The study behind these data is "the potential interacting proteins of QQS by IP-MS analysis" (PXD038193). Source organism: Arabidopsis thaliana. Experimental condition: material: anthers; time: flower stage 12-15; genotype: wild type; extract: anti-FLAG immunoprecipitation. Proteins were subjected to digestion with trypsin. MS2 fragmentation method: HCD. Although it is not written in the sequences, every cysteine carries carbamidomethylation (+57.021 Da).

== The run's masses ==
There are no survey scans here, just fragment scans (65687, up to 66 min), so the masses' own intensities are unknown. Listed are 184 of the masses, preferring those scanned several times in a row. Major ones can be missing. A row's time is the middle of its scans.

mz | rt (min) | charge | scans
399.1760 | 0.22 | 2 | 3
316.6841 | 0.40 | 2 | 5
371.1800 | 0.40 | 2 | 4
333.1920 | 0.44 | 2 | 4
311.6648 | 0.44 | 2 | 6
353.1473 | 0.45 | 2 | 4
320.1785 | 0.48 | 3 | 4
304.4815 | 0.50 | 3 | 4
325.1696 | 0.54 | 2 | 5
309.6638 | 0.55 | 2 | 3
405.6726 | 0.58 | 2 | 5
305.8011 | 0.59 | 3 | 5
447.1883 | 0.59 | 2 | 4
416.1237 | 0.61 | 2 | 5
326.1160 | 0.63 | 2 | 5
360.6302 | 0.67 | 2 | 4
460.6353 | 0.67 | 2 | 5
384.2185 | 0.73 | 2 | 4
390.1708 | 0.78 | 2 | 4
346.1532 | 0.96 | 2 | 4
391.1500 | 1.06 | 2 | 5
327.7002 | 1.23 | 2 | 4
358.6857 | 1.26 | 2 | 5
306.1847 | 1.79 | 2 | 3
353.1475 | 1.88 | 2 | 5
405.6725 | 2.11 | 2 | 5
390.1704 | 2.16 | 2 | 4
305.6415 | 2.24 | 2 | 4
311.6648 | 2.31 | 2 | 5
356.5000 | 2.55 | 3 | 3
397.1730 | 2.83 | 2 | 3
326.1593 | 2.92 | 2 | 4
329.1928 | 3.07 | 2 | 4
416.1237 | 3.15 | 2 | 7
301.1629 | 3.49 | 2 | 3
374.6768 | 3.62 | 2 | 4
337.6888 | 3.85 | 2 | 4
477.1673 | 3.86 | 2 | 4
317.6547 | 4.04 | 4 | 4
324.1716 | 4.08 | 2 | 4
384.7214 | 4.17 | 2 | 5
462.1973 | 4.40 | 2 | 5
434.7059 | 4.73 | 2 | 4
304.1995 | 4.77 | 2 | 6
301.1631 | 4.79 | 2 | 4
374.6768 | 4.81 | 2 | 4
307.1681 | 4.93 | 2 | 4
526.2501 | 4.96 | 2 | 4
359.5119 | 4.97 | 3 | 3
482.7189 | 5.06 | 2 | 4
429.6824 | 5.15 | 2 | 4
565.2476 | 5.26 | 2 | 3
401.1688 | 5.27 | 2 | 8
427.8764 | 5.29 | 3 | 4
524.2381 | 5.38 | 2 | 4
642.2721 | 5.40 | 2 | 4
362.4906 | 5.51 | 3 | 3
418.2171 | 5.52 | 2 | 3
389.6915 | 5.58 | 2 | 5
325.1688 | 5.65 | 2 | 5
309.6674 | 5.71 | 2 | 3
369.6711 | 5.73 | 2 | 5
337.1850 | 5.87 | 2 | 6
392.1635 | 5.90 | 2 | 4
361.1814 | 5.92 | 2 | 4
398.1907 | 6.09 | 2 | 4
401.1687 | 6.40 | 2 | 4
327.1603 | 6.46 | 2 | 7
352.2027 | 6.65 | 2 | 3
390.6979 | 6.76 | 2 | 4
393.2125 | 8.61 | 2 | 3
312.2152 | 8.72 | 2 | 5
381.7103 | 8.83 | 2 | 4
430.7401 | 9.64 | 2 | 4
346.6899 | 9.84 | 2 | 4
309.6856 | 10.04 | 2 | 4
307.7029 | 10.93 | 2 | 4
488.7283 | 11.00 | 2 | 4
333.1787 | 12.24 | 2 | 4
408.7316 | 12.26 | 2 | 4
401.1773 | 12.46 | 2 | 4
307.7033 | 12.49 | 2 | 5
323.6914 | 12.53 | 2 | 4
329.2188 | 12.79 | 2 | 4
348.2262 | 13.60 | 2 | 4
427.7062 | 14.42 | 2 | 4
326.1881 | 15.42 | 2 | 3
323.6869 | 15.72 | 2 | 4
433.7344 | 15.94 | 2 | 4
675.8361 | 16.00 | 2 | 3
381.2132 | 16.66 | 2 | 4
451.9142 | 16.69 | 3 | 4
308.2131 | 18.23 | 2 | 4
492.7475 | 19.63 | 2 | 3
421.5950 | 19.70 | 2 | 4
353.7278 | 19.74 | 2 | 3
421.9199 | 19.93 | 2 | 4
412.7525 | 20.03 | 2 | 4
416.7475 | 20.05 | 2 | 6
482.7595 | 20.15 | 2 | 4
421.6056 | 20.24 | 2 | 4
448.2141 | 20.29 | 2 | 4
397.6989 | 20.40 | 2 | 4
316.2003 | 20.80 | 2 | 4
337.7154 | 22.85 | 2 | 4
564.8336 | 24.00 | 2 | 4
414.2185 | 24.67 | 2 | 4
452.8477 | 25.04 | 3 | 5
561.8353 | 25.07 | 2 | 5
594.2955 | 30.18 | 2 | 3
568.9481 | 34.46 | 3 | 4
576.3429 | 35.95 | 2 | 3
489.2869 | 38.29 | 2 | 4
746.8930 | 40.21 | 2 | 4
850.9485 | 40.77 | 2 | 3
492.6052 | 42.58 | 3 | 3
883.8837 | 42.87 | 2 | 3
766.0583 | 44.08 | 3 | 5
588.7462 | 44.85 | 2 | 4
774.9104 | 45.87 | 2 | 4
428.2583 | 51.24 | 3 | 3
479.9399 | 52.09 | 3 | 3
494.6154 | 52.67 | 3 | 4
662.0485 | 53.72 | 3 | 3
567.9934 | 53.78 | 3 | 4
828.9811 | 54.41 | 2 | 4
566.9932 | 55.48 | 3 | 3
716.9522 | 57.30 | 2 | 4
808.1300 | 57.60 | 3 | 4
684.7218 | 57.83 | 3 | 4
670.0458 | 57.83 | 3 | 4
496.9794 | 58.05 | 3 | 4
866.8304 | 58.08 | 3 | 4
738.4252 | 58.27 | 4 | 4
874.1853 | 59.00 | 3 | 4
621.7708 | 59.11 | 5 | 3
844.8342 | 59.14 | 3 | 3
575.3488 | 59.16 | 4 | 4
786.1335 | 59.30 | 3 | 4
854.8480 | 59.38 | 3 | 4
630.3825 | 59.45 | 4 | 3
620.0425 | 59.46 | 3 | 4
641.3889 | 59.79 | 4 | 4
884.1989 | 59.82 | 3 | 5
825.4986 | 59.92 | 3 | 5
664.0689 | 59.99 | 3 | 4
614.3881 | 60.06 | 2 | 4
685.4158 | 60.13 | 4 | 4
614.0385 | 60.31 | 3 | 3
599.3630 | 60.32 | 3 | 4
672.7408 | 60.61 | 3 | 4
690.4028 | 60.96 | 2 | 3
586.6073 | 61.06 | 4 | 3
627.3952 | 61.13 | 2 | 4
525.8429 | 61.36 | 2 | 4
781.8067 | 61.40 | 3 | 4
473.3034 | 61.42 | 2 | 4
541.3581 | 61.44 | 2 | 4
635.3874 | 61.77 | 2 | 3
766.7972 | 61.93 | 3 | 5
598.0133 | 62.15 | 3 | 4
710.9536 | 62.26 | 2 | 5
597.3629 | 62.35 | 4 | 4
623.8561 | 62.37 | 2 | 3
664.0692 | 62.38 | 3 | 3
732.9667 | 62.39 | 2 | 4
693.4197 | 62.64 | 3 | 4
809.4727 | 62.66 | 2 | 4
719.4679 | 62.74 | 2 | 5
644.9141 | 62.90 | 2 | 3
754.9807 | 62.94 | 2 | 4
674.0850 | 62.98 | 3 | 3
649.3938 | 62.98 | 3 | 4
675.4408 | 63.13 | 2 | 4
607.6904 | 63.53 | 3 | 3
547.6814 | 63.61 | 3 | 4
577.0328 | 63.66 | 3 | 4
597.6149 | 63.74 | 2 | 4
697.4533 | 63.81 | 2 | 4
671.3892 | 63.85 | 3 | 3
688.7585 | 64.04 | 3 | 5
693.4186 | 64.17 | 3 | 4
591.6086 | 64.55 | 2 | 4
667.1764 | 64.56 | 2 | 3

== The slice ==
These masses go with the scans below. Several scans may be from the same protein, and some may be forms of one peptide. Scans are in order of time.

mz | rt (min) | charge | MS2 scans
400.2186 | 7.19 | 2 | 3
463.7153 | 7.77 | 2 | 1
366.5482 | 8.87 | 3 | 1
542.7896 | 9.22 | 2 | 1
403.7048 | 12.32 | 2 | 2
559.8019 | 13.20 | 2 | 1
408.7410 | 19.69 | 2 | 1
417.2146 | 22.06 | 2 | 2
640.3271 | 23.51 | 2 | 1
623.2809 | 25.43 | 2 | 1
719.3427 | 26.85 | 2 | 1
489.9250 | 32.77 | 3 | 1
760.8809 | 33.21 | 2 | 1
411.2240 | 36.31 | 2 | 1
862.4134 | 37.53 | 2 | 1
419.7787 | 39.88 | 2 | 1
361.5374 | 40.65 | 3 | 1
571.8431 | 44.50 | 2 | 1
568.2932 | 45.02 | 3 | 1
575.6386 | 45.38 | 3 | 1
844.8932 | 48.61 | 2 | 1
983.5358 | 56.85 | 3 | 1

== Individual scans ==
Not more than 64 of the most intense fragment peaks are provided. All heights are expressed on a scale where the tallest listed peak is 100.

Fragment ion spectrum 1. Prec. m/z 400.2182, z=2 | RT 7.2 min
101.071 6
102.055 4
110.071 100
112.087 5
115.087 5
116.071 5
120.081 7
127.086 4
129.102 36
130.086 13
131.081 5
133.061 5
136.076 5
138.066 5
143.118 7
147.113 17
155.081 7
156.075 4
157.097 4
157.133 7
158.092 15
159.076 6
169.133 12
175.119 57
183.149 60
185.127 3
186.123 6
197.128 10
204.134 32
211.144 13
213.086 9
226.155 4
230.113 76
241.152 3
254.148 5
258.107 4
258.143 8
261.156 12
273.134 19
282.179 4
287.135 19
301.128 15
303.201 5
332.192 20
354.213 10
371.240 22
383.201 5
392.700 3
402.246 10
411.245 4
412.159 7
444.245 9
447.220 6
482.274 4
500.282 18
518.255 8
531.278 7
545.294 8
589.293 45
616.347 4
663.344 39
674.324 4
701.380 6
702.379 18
Candidates, best first:
1) PIAADAGGK, probability 99%
Source protein: Phragmoplastin DRP1A (DRP1A, P42697)
Ion assignments: 147.113: y1, 204.134: y2, 261.156: y3, 332.192: y4, 447.220: y5, 518.255: y6, 589.293: y7, 702.379: y8, 211.144: b2, 282.179: b3, 129.102: y1-H2O, 130.086: y1-NH3, 186.123: y2-H2O, 183.149: a2, 258.107: int AAD

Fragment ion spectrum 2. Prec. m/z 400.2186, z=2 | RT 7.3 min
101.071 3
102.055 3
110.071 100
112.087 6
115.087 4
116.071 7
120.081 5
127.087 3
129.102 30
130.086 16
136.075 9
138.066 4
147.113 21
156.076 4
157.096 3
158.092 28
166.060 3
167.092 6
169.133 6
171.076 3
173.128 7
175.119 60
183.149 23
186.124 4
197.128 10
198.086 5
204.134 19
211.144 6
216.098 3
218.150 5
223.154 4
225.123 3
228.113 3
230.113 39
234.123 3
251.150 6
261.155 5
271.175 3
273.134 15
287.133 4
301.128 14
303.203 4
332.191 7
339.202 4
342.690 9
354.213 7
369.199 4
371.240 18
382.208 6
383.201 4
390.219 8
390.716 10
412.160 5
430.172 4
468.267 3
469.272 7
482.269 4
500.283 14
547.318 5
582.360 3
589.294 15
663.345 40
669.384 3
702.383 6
Same precursor as scan 1 and at about the same time. The peaks in common include scan 1's b2, y1, y2, y3, y4, y7 and y8.
Candidates, best first:
1) PIAADAGGK, probability 99%
Source protein: Phragmoplastin DRP1A (DRP1A, P42697)
Ion assignments: 147.113: y1, 204.134: y2, 261.155: y3, 332.191: y4, 589.294: y7, 702.383: y8, 211.144: b2, 129.102: y1-H2O, 130.086: y1-NH3, 186.124: y2-H2O, 342.690: y8-H2O²⁺, 183.149: a2

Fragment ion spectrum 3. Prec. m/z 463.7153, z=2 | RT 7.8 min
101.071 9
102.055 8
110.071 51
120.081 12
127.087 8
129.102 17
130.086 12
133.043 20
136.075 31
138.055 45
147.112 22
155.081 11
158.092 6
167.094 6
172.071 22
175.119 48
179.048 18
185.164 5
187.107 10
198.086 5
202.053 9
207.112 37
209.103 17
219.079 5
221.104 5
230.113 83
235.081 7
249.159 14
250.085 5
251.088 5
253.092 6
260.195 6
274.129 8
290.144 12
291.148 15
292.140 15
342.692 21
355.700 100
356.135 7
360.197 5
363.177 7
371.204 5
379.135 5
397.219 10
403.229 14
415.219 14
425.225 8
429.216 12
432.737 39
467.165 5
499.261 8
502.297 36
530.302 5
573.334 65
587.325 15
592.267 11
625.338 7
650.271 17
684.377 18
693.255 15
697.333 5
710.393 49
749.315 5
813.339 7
Candidates, best first:
1) IYSSDEGR, probability 75%
2) none of these, probability 25%
Source protein: Inositol hexakisphosphate and diphosphoinositol-pentakisphosphate kinase VIP1 (VIP1, F4J8C6) (or a close relative), if the peptide is right
Ion assignments: 175.119: y1, 650.271: y6, 813.339: y7, 158.092: y1-NH3, 249.159: a2, 102.055: immonium E, 136.075: immonium Y

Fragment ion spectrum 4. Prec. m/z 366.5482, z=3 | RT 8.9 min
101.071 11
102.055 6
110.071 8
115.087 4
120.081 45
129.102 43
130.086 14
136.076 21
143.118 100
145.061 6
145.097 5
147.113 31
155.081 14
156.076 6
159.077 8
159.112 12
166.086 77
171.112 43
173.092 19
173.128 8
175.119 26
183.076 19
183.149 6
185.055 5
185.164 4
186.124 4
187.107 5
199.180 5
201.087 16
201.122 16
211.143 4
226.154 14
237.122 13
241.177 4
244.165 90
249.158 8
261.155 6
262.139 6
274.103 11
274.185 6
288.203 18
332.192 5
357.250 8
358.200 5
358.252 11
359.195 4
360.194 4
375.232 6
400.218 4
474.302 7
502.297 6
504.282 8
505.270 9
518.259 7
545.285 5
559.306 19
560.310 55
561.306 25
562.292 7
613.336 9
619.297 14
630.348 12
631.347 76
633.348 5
Compared with scan 2, this peptide measures about 298.20 Da heavier. The peaks in common include that scan's y1, y3 and y4.
Candidates, best first:
1) LGKPIAADAGGK, probability 99%
Source protein: Phragmoplastin DRP1A (DRP1A, P42697)
Ion assignments: 147.113: y1, 261.155: y3, 332.192: y4, 518.259: y6, 400.218: y9²⁺, 171.112: b2, 129.102: y1-H2O, 130.086: y1-NH3, 186.124: y2-H2O, 187.107: y2-NH3, 143.118: a2

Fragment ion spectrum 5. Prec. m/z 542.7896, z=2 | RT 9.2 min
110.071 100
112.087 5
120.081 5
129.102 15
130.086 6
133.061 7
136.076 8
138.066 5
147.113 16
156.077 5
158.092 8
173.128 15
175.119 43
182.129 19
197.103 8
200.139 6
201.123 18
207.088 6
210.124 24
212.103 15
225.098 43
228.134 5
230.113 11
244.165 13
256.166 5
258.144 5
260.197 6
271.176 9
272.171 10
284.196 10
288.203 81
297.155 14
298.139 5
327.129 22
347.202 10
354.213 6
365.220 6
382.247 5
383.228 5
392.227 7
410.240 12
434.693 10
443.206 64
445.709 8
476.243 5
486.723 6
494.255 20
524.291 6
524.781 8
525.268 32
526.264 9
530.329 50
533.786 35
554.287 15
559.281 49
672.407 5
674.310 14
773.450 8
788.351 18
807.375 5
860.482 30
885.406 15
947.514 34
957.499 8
Candidates, best first:
1) HSSTITSPVR, probability 99%
Source protein: Protein SAR DEFICIENT 4 (SARD4, Q9FLY0)
Ion assignments: 175.119: y1, 672.407: y6, 773.450: y7, 860.482: y8, 947.514: y9, 225.098: b2, 526.264: b5, 158.092: y1-NH3, 354.213: y3-NH3, 207.088: b2-H2O, 197.103: a2, 533.786: prec-H2O²⁺, 110.071: immonium H, 112.087: immonium R-NH3
Further peaks fit a co-eluting peptide: LSPNDPDATR (2+, m/z 543.27): 201.123: b2, 347.202: y3, 559.281: y5, 674.310: y6, 788.351: y7, 885.406: y8

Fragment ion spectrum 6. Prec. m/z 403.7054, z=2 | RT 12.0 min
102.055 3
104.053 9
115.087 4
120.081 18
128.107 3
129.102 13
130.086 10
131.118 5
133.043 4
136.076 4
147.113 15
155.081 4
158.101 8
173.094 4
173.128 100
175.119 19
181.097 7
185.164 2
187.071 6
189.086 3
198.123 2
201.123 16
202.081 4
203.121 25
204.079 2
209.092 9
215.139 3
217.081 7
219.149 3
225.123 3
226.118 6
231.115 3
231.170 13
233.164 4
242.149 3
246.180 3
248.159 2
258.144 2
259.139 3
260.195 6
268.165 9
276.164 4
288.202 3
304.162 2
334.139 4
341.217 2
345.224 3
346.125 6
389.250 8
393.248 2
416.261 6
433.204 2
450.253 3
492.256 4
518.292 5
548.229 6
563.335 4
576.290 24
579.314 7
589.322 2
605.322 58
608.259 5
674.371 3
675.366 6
Candidates, best first:
1) MVCAGLR, probability 95%
Source protein: Phragmoplastin DRP1A (DRP1A, P42697) (or a close relative)
Ion assignments: 175.119: y1, 288.202: y2, 345.224: y3, 416.261: y4, 576.290: y5, 675.366: y6, 231.115: b2, 203.121: a2, 104.053: immonium M, 133.043: immonium C(cam)

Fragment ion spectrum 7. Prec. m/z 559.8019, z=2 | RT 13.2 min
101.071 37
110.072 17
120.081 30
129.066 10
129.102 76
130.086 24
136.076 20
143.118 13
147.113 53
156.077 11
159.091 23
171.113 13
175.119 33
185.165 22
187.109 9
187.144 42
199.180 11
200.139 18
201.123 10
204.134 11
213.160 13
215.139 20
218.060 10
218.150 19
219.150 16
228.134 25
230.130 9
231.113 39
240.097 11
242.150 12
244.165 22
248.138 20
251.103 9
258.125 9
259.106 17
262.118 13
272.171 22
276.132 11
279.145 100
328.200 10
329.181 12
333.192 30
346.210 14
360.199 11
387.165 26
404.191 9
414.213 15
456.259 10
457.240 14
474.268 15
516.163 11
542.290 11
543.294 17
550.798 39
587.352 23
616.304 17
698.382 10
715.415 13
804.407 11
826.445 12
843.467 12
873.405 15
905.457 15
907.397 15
Candidates, best first:
1) QFQQLQQAK, probability 99%
Source protein: Protein ACCUMULATION AND REPLICATION OF CHLOROPLASTS 6, chloroplastic (ARC6, Q9FIG9)
Ion assignments: 147.113: y1, 218.150: y2, 346.210: y3, 474.268: y4, 587.352: y5, 715.415: y6, 843.467: y7, 276.132: b2, 404.191: b3, 129.102: y1-H2O, 130.086: y1-NH3, 200.139: y2-H2O, 201.123: y2-NH3, 328.200: y3-H2O, 329.181: y3-NH3, 456.259: y4-H2O, 457.240: y4-NH3, 698.382: y6-NH3, 826.445: y7-NH3, 258.125: b2-H2O, 259.106: b2-NH3, 387.165: b3-NH3, 101.071: a1, 248.138: a2, 550.798: prec-H2O²⁺, 120.081: immonium F

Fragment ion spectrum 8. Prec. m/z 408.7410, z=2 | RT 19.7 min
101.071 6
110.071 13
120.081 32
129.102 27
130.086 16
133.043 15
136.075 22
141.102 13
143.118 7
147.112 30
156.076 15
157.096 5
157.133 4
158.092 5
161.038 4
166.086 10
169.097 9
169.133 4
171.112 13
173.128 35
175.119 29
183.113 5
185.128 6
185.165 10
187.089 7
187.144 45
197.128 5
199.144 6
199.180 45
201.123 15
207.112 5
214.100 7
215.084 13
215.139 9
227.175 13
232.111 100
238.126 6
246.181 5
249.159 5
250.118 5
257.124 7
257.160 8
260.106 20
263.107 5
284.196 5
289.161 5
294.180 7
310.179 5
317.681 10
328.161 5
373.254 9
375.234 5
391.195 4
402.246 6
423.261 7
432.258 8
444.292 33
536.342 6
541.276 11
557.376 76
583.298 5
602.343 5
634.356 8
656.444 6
Candidates, best first:
1) CVIAVVR, probability 99%
Source protein: Inositol hexakisphosphate and diphosphoinositol-pentakisphosphate kinase VIP1 (VIP1, F4J8C6)
Ion assignments: 175.119: y1, 373.254: y3, 444.292: y4, 557.376: y5, 656.444: y6, 260.106: b2, 158.092: y1-NH3, 257.160: y2-NH3, 133.043: a1, 232.111: a2, 284.196: int VIA

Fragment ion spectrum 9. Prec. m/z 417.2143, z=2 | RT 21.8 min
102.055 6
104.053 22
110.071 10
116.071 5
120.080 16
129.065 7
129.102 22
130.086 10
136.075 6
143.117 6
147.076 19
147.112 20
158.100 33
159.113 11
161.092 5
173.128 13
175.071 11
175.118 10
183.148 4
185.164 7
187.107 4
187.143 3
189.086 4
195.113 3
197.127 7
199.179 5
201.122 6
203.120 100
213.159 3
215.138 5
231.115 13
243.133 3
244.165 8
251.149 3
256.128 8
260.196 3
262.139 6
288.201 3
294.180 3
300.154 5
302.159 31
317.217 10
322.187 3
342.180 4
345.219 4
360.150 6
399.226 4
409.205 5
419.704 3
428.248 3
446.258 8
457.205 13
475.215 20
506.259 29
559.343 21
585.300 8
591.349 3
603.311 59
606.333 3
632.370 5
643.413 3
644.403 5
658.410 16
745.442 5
Candidates, best first:
1) MVPPFDK, probability 99%
Source protein: Beta carbonic anhydrase 1, chloroplastic (BCA1, P27140) (or a close relative)
Ion assignments: 147.112: y1, 262.139: y2, 409.205: y3, 506.259: y4, 603.311: y5, 302.159: y5²⁺, 231.115: b2, 129.102: y1-H2O, 130.086: y1-NH3, 585.300: y5-H2O, 203.120: a2, 195.113: int PP, 197.127: int VP, 294.180: int VPP, 342.180: int PPF, 457.205: int PPFD, 104.053: immonium M, 120.080: immonium F

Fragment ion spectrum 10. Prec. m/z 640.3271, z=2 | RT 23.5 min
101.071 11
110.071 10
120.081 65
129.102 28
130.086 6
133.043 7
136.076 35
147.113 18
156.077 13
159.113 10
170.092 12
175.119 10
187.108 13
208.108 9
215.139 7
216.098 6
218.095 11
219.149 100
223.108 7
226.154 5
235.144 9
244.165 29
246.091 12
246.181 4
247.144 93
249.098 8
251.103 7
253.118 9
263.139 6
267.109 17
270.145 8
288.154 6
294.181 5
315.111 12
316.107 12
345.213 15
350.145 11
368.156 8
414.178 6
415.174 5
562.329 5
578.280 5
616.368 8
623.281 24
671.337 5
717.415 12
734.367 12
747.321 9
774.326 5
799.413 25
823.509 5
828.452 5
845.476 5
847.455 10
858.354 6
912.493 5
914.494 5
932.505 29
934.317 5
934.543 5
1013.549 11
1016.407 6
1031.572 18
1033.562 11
Candidates, best first:
1) EHTLPIMGPER, probability 90%
Source protein: Inositol hexakisphosphate and diphosphoinositol-pentakisphosphate kinase VIP1 (VIP1, F4J8C6) (or a close relative)
Ion assignments: 175.119: y1, 799.413: y7, 912.493: y8, 1013.549: y9, 267.109: b2, 368.156: b3, 249.098: b2-H2O, 350.145: b3-H2O, 110.071: immonium H

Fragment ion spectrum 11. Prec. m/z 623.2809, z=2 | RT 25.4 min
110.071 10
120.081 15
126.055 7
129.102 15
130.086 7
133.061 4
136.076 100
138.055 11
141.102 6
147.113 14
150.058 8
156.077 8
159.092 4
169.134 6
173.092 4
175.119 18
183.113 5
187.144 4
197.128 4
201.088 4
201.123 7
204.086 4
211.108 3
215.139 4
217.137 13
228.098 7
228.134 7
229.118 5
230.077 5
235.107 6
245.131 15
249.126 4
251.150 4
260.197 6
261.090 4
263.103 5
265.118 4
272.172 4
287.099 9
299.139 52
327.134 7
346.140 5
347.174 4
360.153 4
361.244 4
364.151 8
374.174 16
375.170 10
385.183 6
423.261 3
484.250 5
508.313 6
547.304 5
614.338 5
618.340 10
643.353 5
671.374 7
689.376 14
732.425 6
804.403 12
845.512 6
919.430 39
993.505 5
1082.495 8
Candidates, best first:
1) YYDDAACVLR, probability 99%
Source protein: Inositol hexakisphosphate and diphosphoinositol-pentakisphosphate kinase VIP1 (VIP1, F4J8C6) (or a close relative)
Ion assignments: 175.119: y1, 547.304: y4, 618.340: y5, 689.376: y6, 804.403: y7, 919.430: y8, 1082.495: y9, 327.134: b2, 299.139: a2, 136.076: immonium Y

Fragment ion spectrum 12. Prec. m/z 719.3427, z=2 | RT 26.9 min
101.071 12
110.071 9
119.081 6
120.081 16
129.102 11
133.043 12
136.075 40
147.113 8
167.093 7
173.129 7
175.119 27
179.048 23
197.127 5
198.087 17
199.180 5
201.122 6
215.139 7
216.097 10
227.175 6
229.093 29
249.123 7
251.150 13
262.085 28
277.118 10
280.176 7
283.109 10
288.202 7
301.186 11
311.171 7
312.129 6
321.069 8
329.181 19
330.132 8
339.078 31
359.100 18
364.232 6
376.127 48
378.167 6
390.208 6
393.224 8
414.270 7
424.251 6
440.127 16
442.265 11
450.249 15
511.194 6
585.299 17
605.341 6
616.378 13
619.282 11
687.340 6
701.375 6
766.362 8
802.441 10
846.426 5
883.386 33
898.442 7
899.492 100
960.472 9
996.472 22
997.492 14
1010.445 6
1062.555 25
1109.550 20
Candidates, best first:
1) NNM(+15.99)YPGEGTGLLR, probability 99%
Source protein: Inositol hexakisphosphate and diphosphoinositol-pentakisphosphate kinase VIP1 (VIP1, F4J8C6) (or a close relative)
Ion assignments: 175.119: y1, 288.202: y2, 616.378: y6, 802.441: y8, 899.492: y9, 450.249: y9²⁺, 1062.555: y10, 229.093: b2, 376.127: b3, 312.129: b3-CH4SO, 359.100: b3-NH3, 687.340: prec-CH4SO²⁺, 198.087: int GTG-H2O, 216.097: int GTG, 329.181: int GTGL, 136.075: immonium Y

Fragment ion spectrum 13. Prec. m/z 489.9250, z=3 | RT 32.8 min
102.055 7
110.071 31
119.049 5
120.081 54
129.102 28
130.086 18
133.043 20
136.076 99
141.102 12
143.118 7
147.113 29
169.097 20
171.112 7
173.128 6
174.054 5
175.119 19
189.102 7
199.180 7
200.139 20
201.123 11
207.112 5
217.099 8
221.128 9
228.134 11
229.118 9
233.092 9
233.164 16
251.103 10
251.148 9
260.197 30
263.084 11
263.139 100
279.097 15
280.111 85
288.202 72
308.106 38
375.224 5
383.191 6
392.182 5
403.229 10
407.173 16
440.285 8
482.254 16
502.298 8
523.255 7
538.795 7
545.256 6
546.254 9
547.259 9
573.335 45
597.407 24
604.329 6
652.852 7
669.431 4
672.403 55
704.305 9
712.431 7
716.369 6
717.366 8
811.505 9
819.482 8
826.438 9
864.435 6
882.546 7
Candidates, best first:
1) YDLLHNSHLDLK, probability 99%
Source protein: Inositol hexakisphosphate and diphosphoinositol-pentakisphosphate kinase VIP1 (VIP1, F4J8C6) (or a close relative)
Ion assignments: 147.113: y1, 260.197: y2, 375.224: y3, 826.438: y7, 482.254: y8²⁺, 538.795: y9²⁺, 652.852: y11²⁺, 279.097: b2, 392.182: b3, 129.102: y1-H2O, 130.086: y1-NH3, 251.103: a2, 110.071: immonium H, 136.076: immonium Y
Further peaks fit a co-eluting peptide: CFVAVDLR (2+, m/z 490.25): 175.119: y1, 288.202: y2, 308.106: b2, 403.229: y3, 407.173: b3, 502.298: y4, 573.335: y5, 672.403: y6

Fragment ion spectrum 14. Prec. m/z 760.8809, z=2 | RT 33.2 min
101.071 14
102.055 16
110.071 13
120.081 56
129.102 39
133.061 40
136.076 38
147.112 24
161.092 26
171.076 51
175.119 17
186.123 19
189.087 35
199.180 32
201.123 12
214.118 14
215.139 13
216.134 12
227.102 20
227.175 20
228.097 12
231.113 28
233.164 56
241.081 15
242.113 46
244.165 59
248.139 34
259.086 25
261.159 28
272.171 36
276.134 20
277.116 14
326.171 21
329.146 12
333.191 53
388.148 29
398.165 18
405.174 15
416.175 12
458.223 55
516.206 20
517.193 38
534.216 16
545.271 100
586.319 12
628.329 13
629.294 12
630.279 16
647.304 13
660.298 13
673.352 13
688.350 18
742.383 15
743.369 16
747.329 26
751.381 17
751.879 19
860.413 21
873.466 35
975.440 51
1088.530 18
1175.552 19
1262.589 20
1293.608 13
Candidates, best first:
1) LFENTEVSLEDPK, probability 50%
2) none of these, probability 50%
Source protein: Inositol hexakisphosphate and diphosphoinositol-pentakisphosphate kinase VIP1 (VIP1, F4J8C6), if the peptide is right
Ion assignments: 147.112: y1, 244.165: y2, 688.350: y6, 261.159: b2, 129.102: y1-H2O, 233.164: a2, 751.879: prec-H2O²⁺, 102.055: immonium E, 120.081: immonium F

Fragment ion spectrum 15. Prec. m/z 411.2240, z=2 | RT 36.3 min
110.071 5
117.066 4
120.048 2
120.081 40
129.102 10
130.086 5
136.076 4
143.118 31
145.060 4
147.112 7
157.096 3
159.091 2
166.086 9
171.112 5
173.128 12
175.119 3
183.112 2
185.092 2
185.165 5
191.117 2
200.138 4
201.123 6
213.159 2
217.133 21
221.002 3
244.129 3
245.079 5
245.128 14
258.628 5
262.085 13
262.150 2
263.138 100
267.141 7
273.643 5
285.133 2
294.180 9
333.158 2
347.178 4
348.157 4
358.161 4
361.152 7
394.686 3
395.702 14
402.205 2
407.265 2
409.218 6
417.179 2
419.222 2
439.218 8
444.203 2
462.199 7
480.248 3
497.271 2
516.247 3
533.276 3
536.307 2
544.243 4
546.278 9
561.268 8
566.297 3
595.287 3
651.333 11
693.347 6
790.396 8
Candidates, best first:
1) GLDELFK, probability 70%
2) GIDEIFK, probability 5%
3) none of these, probability 25%
Source protein: Inositol hexakisphosphate and diphosphoinositol-pentakisphosphate kinase VIP1 (VIP1, F4J8C6) (or a close relative), if the peptide is right
Ion assignments, taking the likeliest candidate: 147.112: y1, 294.180: y2, 407.265: y3, 536.307: y4, 651.333: y5, 171.112: b2, 129.102: y1-H2O, 130.086: y1-NH3, 143.118: a2, 358.161: int LDE, 120.081: immonium F
Further peaks fit a co-eluting peptide: SGVLSPFHFSR (3+, m/z 411.88): 145.060: b2, 175.119: y1, 244.129: b3, 262.150: y2, 409.218: y3, 546.278: y4, 693.347: y5, 790.396: y6

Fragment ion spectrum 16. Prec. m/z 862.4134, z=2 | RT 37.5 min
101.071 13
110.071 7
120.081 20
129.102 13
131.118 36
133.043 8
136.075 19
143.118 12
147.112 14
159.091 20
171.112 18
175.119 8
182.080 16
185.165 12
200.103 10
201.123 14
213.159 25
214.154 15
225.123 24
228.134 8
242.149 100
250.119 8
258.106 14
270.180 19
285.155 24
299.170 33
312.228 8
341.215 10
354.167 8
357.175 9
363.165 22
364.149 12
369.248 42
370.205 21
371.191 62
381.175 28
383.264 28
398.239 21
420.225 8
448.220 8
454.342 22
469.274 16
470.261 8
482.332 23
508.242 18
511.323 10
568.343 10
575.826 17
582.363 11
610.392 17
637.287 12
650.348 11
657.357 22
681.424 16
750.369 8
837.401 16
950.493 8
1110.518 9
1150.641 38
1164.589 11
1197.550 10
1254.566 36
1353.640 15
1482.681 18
Candidates, best first:
1) LQEVGSCLSLETMEK, probability 99%
Source protein: Inositol hexakisphosphate and diphosphoinositol-pentakisphosphate kinase VIP1 (VIP1, F4J8C6)
Ion assignments: 147.112: y1, 508.242: y4, 637.287: y5, 750.369: y6, 837.401: y7, 950.493: y8, 1110.518: y9, 1197.550: y10, 1254.566: y11, 1353.640: y12, 1482.681: y13, 242.149: b2, 371.191: b3, 470.261: b4, 129.102: y1-H2O, 225.123: b2-NH3, 354.167: b3-NH3, 214.154: a2, 357.175: int QEV, 101.071: immonium Q, 133.043: immonium C(cam)

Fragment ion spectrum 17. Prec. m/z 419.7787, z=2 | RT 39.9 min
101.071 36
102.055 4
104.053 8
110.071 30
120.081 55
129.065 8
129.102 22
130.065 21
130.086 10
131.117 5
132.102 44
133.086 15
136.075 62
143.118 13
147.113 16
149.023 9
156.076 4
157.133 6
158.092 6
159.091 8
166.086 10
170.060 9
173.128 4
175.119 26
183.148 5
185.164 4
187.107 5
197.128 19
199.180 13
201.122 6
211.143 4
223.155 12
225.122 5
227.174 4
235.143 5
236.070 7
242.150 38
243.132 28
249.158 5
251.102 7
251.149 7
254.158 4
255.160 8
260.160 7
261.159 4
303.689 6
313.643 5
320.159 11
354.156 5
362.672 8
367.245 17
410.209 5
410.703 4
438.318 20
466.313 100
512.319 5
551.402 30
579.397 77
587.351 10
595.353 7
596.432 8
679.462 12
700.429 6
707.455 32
Candidates, best first:
1) RPLVLQL, probability 95%
Source protein: Phragmoplastin DRP1A (DRP1A, P42697) (or a close relative)
Ion assignments: 132.102: y1, 260.160: y2, 254.158: b2, 367.245: b3, 466.313: b4, 579.397: b5, 707.455: b6, 242.150: y2-H2O, 243.132: y2-NH3, 438.318: a4, 551.402: a5, 679.462: a6, 101.071: immonium Q

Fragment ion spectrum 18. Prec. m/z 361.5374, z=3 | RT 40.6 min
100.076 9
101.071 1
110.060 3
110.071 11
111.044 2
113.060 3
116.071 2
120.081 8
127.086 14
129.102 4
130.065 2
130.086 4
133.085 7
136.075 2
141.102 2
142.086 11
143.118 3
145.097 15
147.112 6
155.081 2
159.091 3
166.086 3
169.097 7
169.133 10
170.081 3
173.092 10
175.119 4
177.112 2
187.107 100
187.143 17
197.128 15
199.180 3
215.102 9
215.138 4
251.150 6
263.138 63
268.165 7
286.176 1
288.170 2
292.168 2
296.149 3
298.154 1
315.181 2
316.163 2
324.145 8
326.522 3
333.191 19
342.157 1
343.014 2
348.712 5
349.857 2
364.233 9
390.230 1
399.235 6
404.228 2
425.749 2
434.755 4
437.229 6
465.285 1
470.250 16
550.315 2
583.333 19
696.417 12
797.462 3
Candidates, best first:
1) DVATILHWK, probability 99%
Source protein: Beta carbonic anhydrase 1, chloroplastic (BCA1, P27140)
Ion assignments: 147.112: y1, 333.191: y2, 470.250: y3, 583.333: y4, 292.168: y4²⁺, 696.417: y5, 348.712: y5²⁺, 797.462: y6, 399.235: y6²⁺, 434.755: y7²⁺, 215.102: b2, 129.102: y1-H2O, 130.086: y1-NH3, 315.181: y2-H2O, 316.163: y2-NH3, 390.230: y6-H2O²⁺, 425.749: y7-H2O²⁺, 187.107: a2, 145.097: int AT-CO, 155.081: int AT-H2O, 173.092: int AT, 187.143: int TI-CO, 197.128: int TI-H2O, 215.138: int TI, 251.150: int LH, 268.165: int ATI-H2O, 286.176: int ATI, 296.149: int HW-CO, 324.145: int HW, 364.233: int ILH, 437.229: int LHW, 550.315: int ILHW, 110.071: immonium H, 159.091: immonium W

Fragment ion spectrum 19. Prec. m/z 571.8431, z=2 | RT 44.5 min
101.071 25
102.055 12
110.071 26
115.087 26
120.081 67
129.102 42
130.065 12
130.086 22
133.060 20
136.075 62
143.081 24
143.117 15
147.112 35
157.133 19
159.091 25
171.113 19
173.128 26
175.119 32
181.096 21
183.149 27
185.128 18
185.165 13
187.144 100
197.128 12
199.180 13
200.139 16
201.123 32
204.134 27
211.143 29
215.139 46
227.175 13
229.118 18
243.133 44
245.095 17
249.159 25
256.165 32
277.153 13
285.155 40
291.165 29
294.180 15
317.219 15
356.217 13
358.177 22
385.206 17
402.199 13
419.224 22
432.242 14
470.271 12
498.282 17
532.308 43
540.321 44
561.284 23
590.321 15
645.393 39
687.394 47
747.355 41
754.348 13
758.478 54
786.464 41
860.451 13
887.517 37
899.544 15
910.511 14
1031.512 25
Candidates, best first:
1) AALELLLQSGK, probability 99%
Source protein: Probable starch synthase 4, chloroplastic/amyloplastic (SS4, Q0WVX5)
Ion assignments: 147.112: y1, 204.134: y2, 291.165: y3, 419.224: y4, 532.308: y5, 645.393: y6, 758.478: y7, 887.517: y8, 143.081: b2, 256.165: b3, 385.206: b4, 129.102: y1-H2O, 130.086: y1-NH3, 402.199: y4-NH3, 115.087: a2, 356.217: int LEL, 101.071: immonium Q, 102.055: immonium E

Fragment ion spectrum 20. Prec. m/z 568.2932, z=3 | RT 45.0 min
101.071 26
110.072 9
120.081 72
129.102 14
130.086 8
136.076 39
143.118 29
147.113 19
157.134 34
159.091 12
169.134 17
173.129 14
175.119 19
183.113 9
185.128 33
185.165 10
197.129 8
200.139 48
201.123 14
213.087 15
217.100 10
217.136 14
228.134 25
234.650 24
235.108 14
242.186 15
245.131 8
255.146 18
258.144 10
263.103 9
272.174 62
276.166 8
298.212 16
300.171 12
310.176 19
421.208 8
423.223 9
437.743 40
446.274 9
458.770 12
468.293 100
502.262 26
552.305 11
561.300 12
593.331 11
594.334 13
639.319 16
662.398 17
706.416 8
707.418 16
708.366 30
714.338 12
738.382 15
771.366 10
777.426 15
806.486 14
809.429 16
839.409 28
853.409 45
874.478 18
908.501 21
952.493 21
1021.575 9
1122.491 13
Candidates, best first:
1) VYEHLEMYGIPVPR, probability 90%
Source protein: Inositol hexakisphosphate and diphosphoinositol-pentakisphosphate kinase VIP1 (VIP1, F4J8C6) (or a close relative)
Ion assignments: 175.119: y1, 272.174: y2, 468.293: y4, 234.650: y4²⁺, 771.366: b6, 1122.491: b9, 255.146: y2-NH3, 245.131: b2-H2O, 110.072: immonium H, 136.076: immonium Y

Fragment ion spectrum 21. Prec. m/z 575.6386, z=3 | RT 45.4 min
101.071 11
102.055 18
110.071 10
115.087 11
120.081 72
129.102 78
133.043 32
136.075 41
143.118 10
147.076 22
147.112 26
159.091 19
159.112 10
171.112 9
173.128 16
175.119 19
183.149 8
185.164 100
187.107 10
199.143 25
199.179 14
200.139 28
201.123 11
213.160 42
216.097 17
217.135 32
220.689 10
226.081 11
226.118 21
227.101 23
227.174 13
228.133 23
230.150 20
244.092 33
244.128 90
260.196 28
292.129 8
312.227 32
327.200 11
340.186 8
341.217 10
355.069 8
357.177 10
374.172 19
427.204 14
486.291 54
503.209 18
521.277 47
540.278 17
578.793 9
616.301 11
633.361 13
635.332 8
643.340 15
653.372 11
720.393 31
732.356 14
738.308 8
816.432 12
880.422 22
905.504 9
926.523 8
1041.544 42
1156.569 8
Candidates, best first:
1) LVNELDPQYLLHDR, probability 99%
Source protein: Inositol hexakisphosphate and diphosphoinositol-pentakisphosphate kinase VIP1 (VIP1, F4J8C6) (or a close relative)
Ion assignments: 175.119: y1, 427.204: y3, 653.372: y5, 816.432: y6, 1041.544: y8, 521.277: y8²⁺, 1156.569: y9, 578.793: y9²⁺, 635.332: y10²⁺, 213.160: b2, 327.200: b3, 185.164: a2, 357.177: int NEL, 101.071: immonium Q, 102.055: immonium E, 110.071: immonium H, 136.075: immonium Y

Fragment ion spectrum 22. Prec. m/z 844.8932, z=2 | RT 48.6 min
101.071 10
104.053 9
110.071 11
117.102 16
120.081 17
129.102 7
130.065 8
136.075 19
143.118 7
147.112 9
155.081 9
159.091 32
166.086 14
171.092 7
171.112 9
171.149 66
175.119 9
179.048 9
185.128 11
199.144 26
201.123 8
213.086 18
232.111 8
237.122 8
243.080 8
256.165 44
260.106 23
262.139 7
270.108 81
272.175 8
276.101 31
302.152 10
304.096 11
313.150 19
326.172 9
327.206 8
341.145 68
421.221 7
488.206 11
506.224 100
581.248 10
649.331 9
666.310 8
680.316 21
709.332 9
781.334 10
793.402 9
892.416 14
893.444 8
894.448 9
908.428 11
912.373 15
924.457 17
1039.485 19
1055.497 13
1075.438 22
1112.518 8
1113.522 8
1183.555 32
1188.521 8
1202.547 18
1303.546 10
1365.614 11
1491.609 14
Candidates, best first:
1) VCPSHVLDFQPGDAF, probability 99%
Source protein: Beta carbonic anhydrase 1, chloroplastic (BCA1, P27140)
Ion assignments: 166.086: y1, 237.122: y2, 506.224: y5, 260.106: b2, 581.248: b5, 680.316: b6, 793.402: b7, 908.428: b8, 1055.497: b9, 1183.555: b10, 232.111: a2, 270.108: int PGD, 341.145: int PGDA, 421.221: int PSHV, 649.331: int PSHVLD, 101.071: immonium Q, 110.071: immonium H, 120.081: immonium F

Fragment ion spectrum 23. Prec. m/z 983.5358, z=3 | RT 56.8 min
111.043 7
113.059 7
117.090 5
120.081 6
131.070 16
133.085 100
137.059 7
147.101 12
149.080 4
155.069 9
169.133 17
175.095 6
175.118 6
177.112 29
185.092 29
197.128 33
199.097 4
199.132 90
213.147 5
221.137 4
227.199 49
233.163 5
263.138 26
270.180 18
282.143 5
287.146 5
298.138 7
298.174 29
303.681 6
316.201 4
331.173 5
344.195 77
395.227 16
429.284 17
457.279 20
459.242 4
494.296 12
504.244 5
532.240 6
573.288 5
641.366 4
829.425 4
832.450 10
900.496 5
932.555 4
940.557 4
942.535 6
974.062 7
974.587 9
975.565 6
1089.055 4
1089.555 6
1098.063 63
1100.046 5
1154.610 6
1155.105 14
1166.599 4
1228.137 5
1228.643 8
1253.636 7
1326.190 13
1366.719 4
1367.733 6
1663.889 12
Candidates, best first:
1) (+42.01)-AALPVFIPAESFPSILSHETLINHFR, probability 90%
Source protein: Protein SAR DEFICIENT 4 (SARD4, Q9FLY0)
Ion assignments: 175.118: y1, 459.242: y3, 573.288: y4, 287.146: y4²⁺, 900.496: y7, 1166.599: y9, 1253.636: y10, 1366.719: y11, 1663.889: y14, 832.450: y14²⁺, 1098.063: y19²⁺, 1154.610: y20²⁺, 1228.137: y21²⁺, 1326.190: y23²⁺, 185.092: b2, 298.174: b3, 395.227: b4, 494.296: b5, 641.366: b6, 1089.055: y19-H2O²⁺, 1089.555: y19-NH3²⁺, 270.180: a3, 298.138: int PAE, 344.195: int PVF, 457.279: int LPVF, 532.240: int PAESF, 120.081: immonium F, 1155.105: y20²⁺ iso1, 1228.643: y21²⁺ iso1, 1367.733: y11 iso1

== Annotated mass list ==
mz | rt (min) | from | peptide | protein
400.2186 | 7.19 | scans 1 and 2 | PIAADAGGK | DRP1A
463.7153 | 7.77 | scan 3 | IYSSDEGR (uncertain) | VIP1 (or a close relative), if the peptide is right
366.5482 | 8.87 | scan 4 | LGKPIAADAGGK | DRP1A
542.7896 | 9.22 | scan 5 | HSSTITSPVR | SARD4
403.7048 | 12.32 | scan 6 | MVCAGLR | DRP1A (or a close relative)
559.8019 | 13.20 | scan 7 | QFQQLQQAK | ARC6
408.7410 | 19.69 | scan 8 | CVIAVVR | VIP1
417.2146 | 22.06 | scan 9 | MVPPFDK | BCA1 (or a close relative)
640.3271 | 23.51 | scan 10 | EHTLPIMGPER | VIP1 (or a close relative)
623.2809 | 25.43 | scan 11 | YYDDAACVLR | VIP1 (or a close relative)
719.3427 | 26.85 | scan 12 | NNM(+15.99)YPGEGTGLLR | VIP1 (or a close relative)
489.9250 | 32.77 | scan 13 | YDLLHNSHLDLK | VIP1 (or a close relative)
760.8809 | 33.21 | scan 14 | LFENTEVSLEDPK (uncertain) | VIP1, if the peptide is right
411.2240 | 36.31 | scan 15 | GLDELFK (uncertain) | VIP1 (or a close relative), if the peptide is right
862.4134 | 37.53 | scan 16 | LQEVGSCLSLETMEK | VIP1
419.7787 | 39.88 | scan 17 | RPLVLQL | DRP1A (or a close relative)
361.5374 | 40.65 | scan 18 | DVATILHWK | BCA1
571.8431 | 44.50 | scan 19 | AALELLLQSGK | SS4
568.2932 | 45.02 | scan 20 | VYEHLEMYGIPVPR | VIP1 (or a close relative)
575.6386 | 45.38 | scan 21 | LVNELDPQYLLHDR | VIP1 (or a close relative)
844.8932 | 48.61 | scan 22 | VCPSHVLDFQPGDAF | BCA1
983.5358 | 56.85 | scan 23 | (+42.01)-AALPVFIPAESFPSILSHETLINHFR | SARD4

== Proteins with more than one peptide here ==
- Scans 1, 2, 4, 6 and 17: 4 peptides of Phragmoplastin DRP1A (DRP1A, P42697). These scans cover residues 70-76, 320-331 and 531-537 of its 610 residues. 2 of the peptides could also come from a close relative.
- Scans 5 and 23: 2 peptides of Protein SAR DEFICIENT 4 (SARD4, Q9FLY0). These scans cover residues 2-27 and 33-42 of its 325 residues.
- Scans 8, 10, 11, 12, 13, 16, 20 and 21: 8 peptides of Inositol hexakisphosphate and diphosphoinositol-pentakisphosphate kinase VIP1 (VIP1, F4J8C6). These scans cover residues 91-104, 107-120, 305-314, 366-372, 520-532, 737-748 and 974-999 of its 1050 residues. 6 of the peptides could also come from a close relative. Scans 3, 14 and 15 may belong here too.
- Scans 9, 18 and 22: 3 peptides of Beta carbonic anhydrase 1, chloroplastic (BCA1, P27140). These scans cover residues 172-186, 194-200 and 338-346 of its 347 residues. 1 of the peptides could also come from a close relative.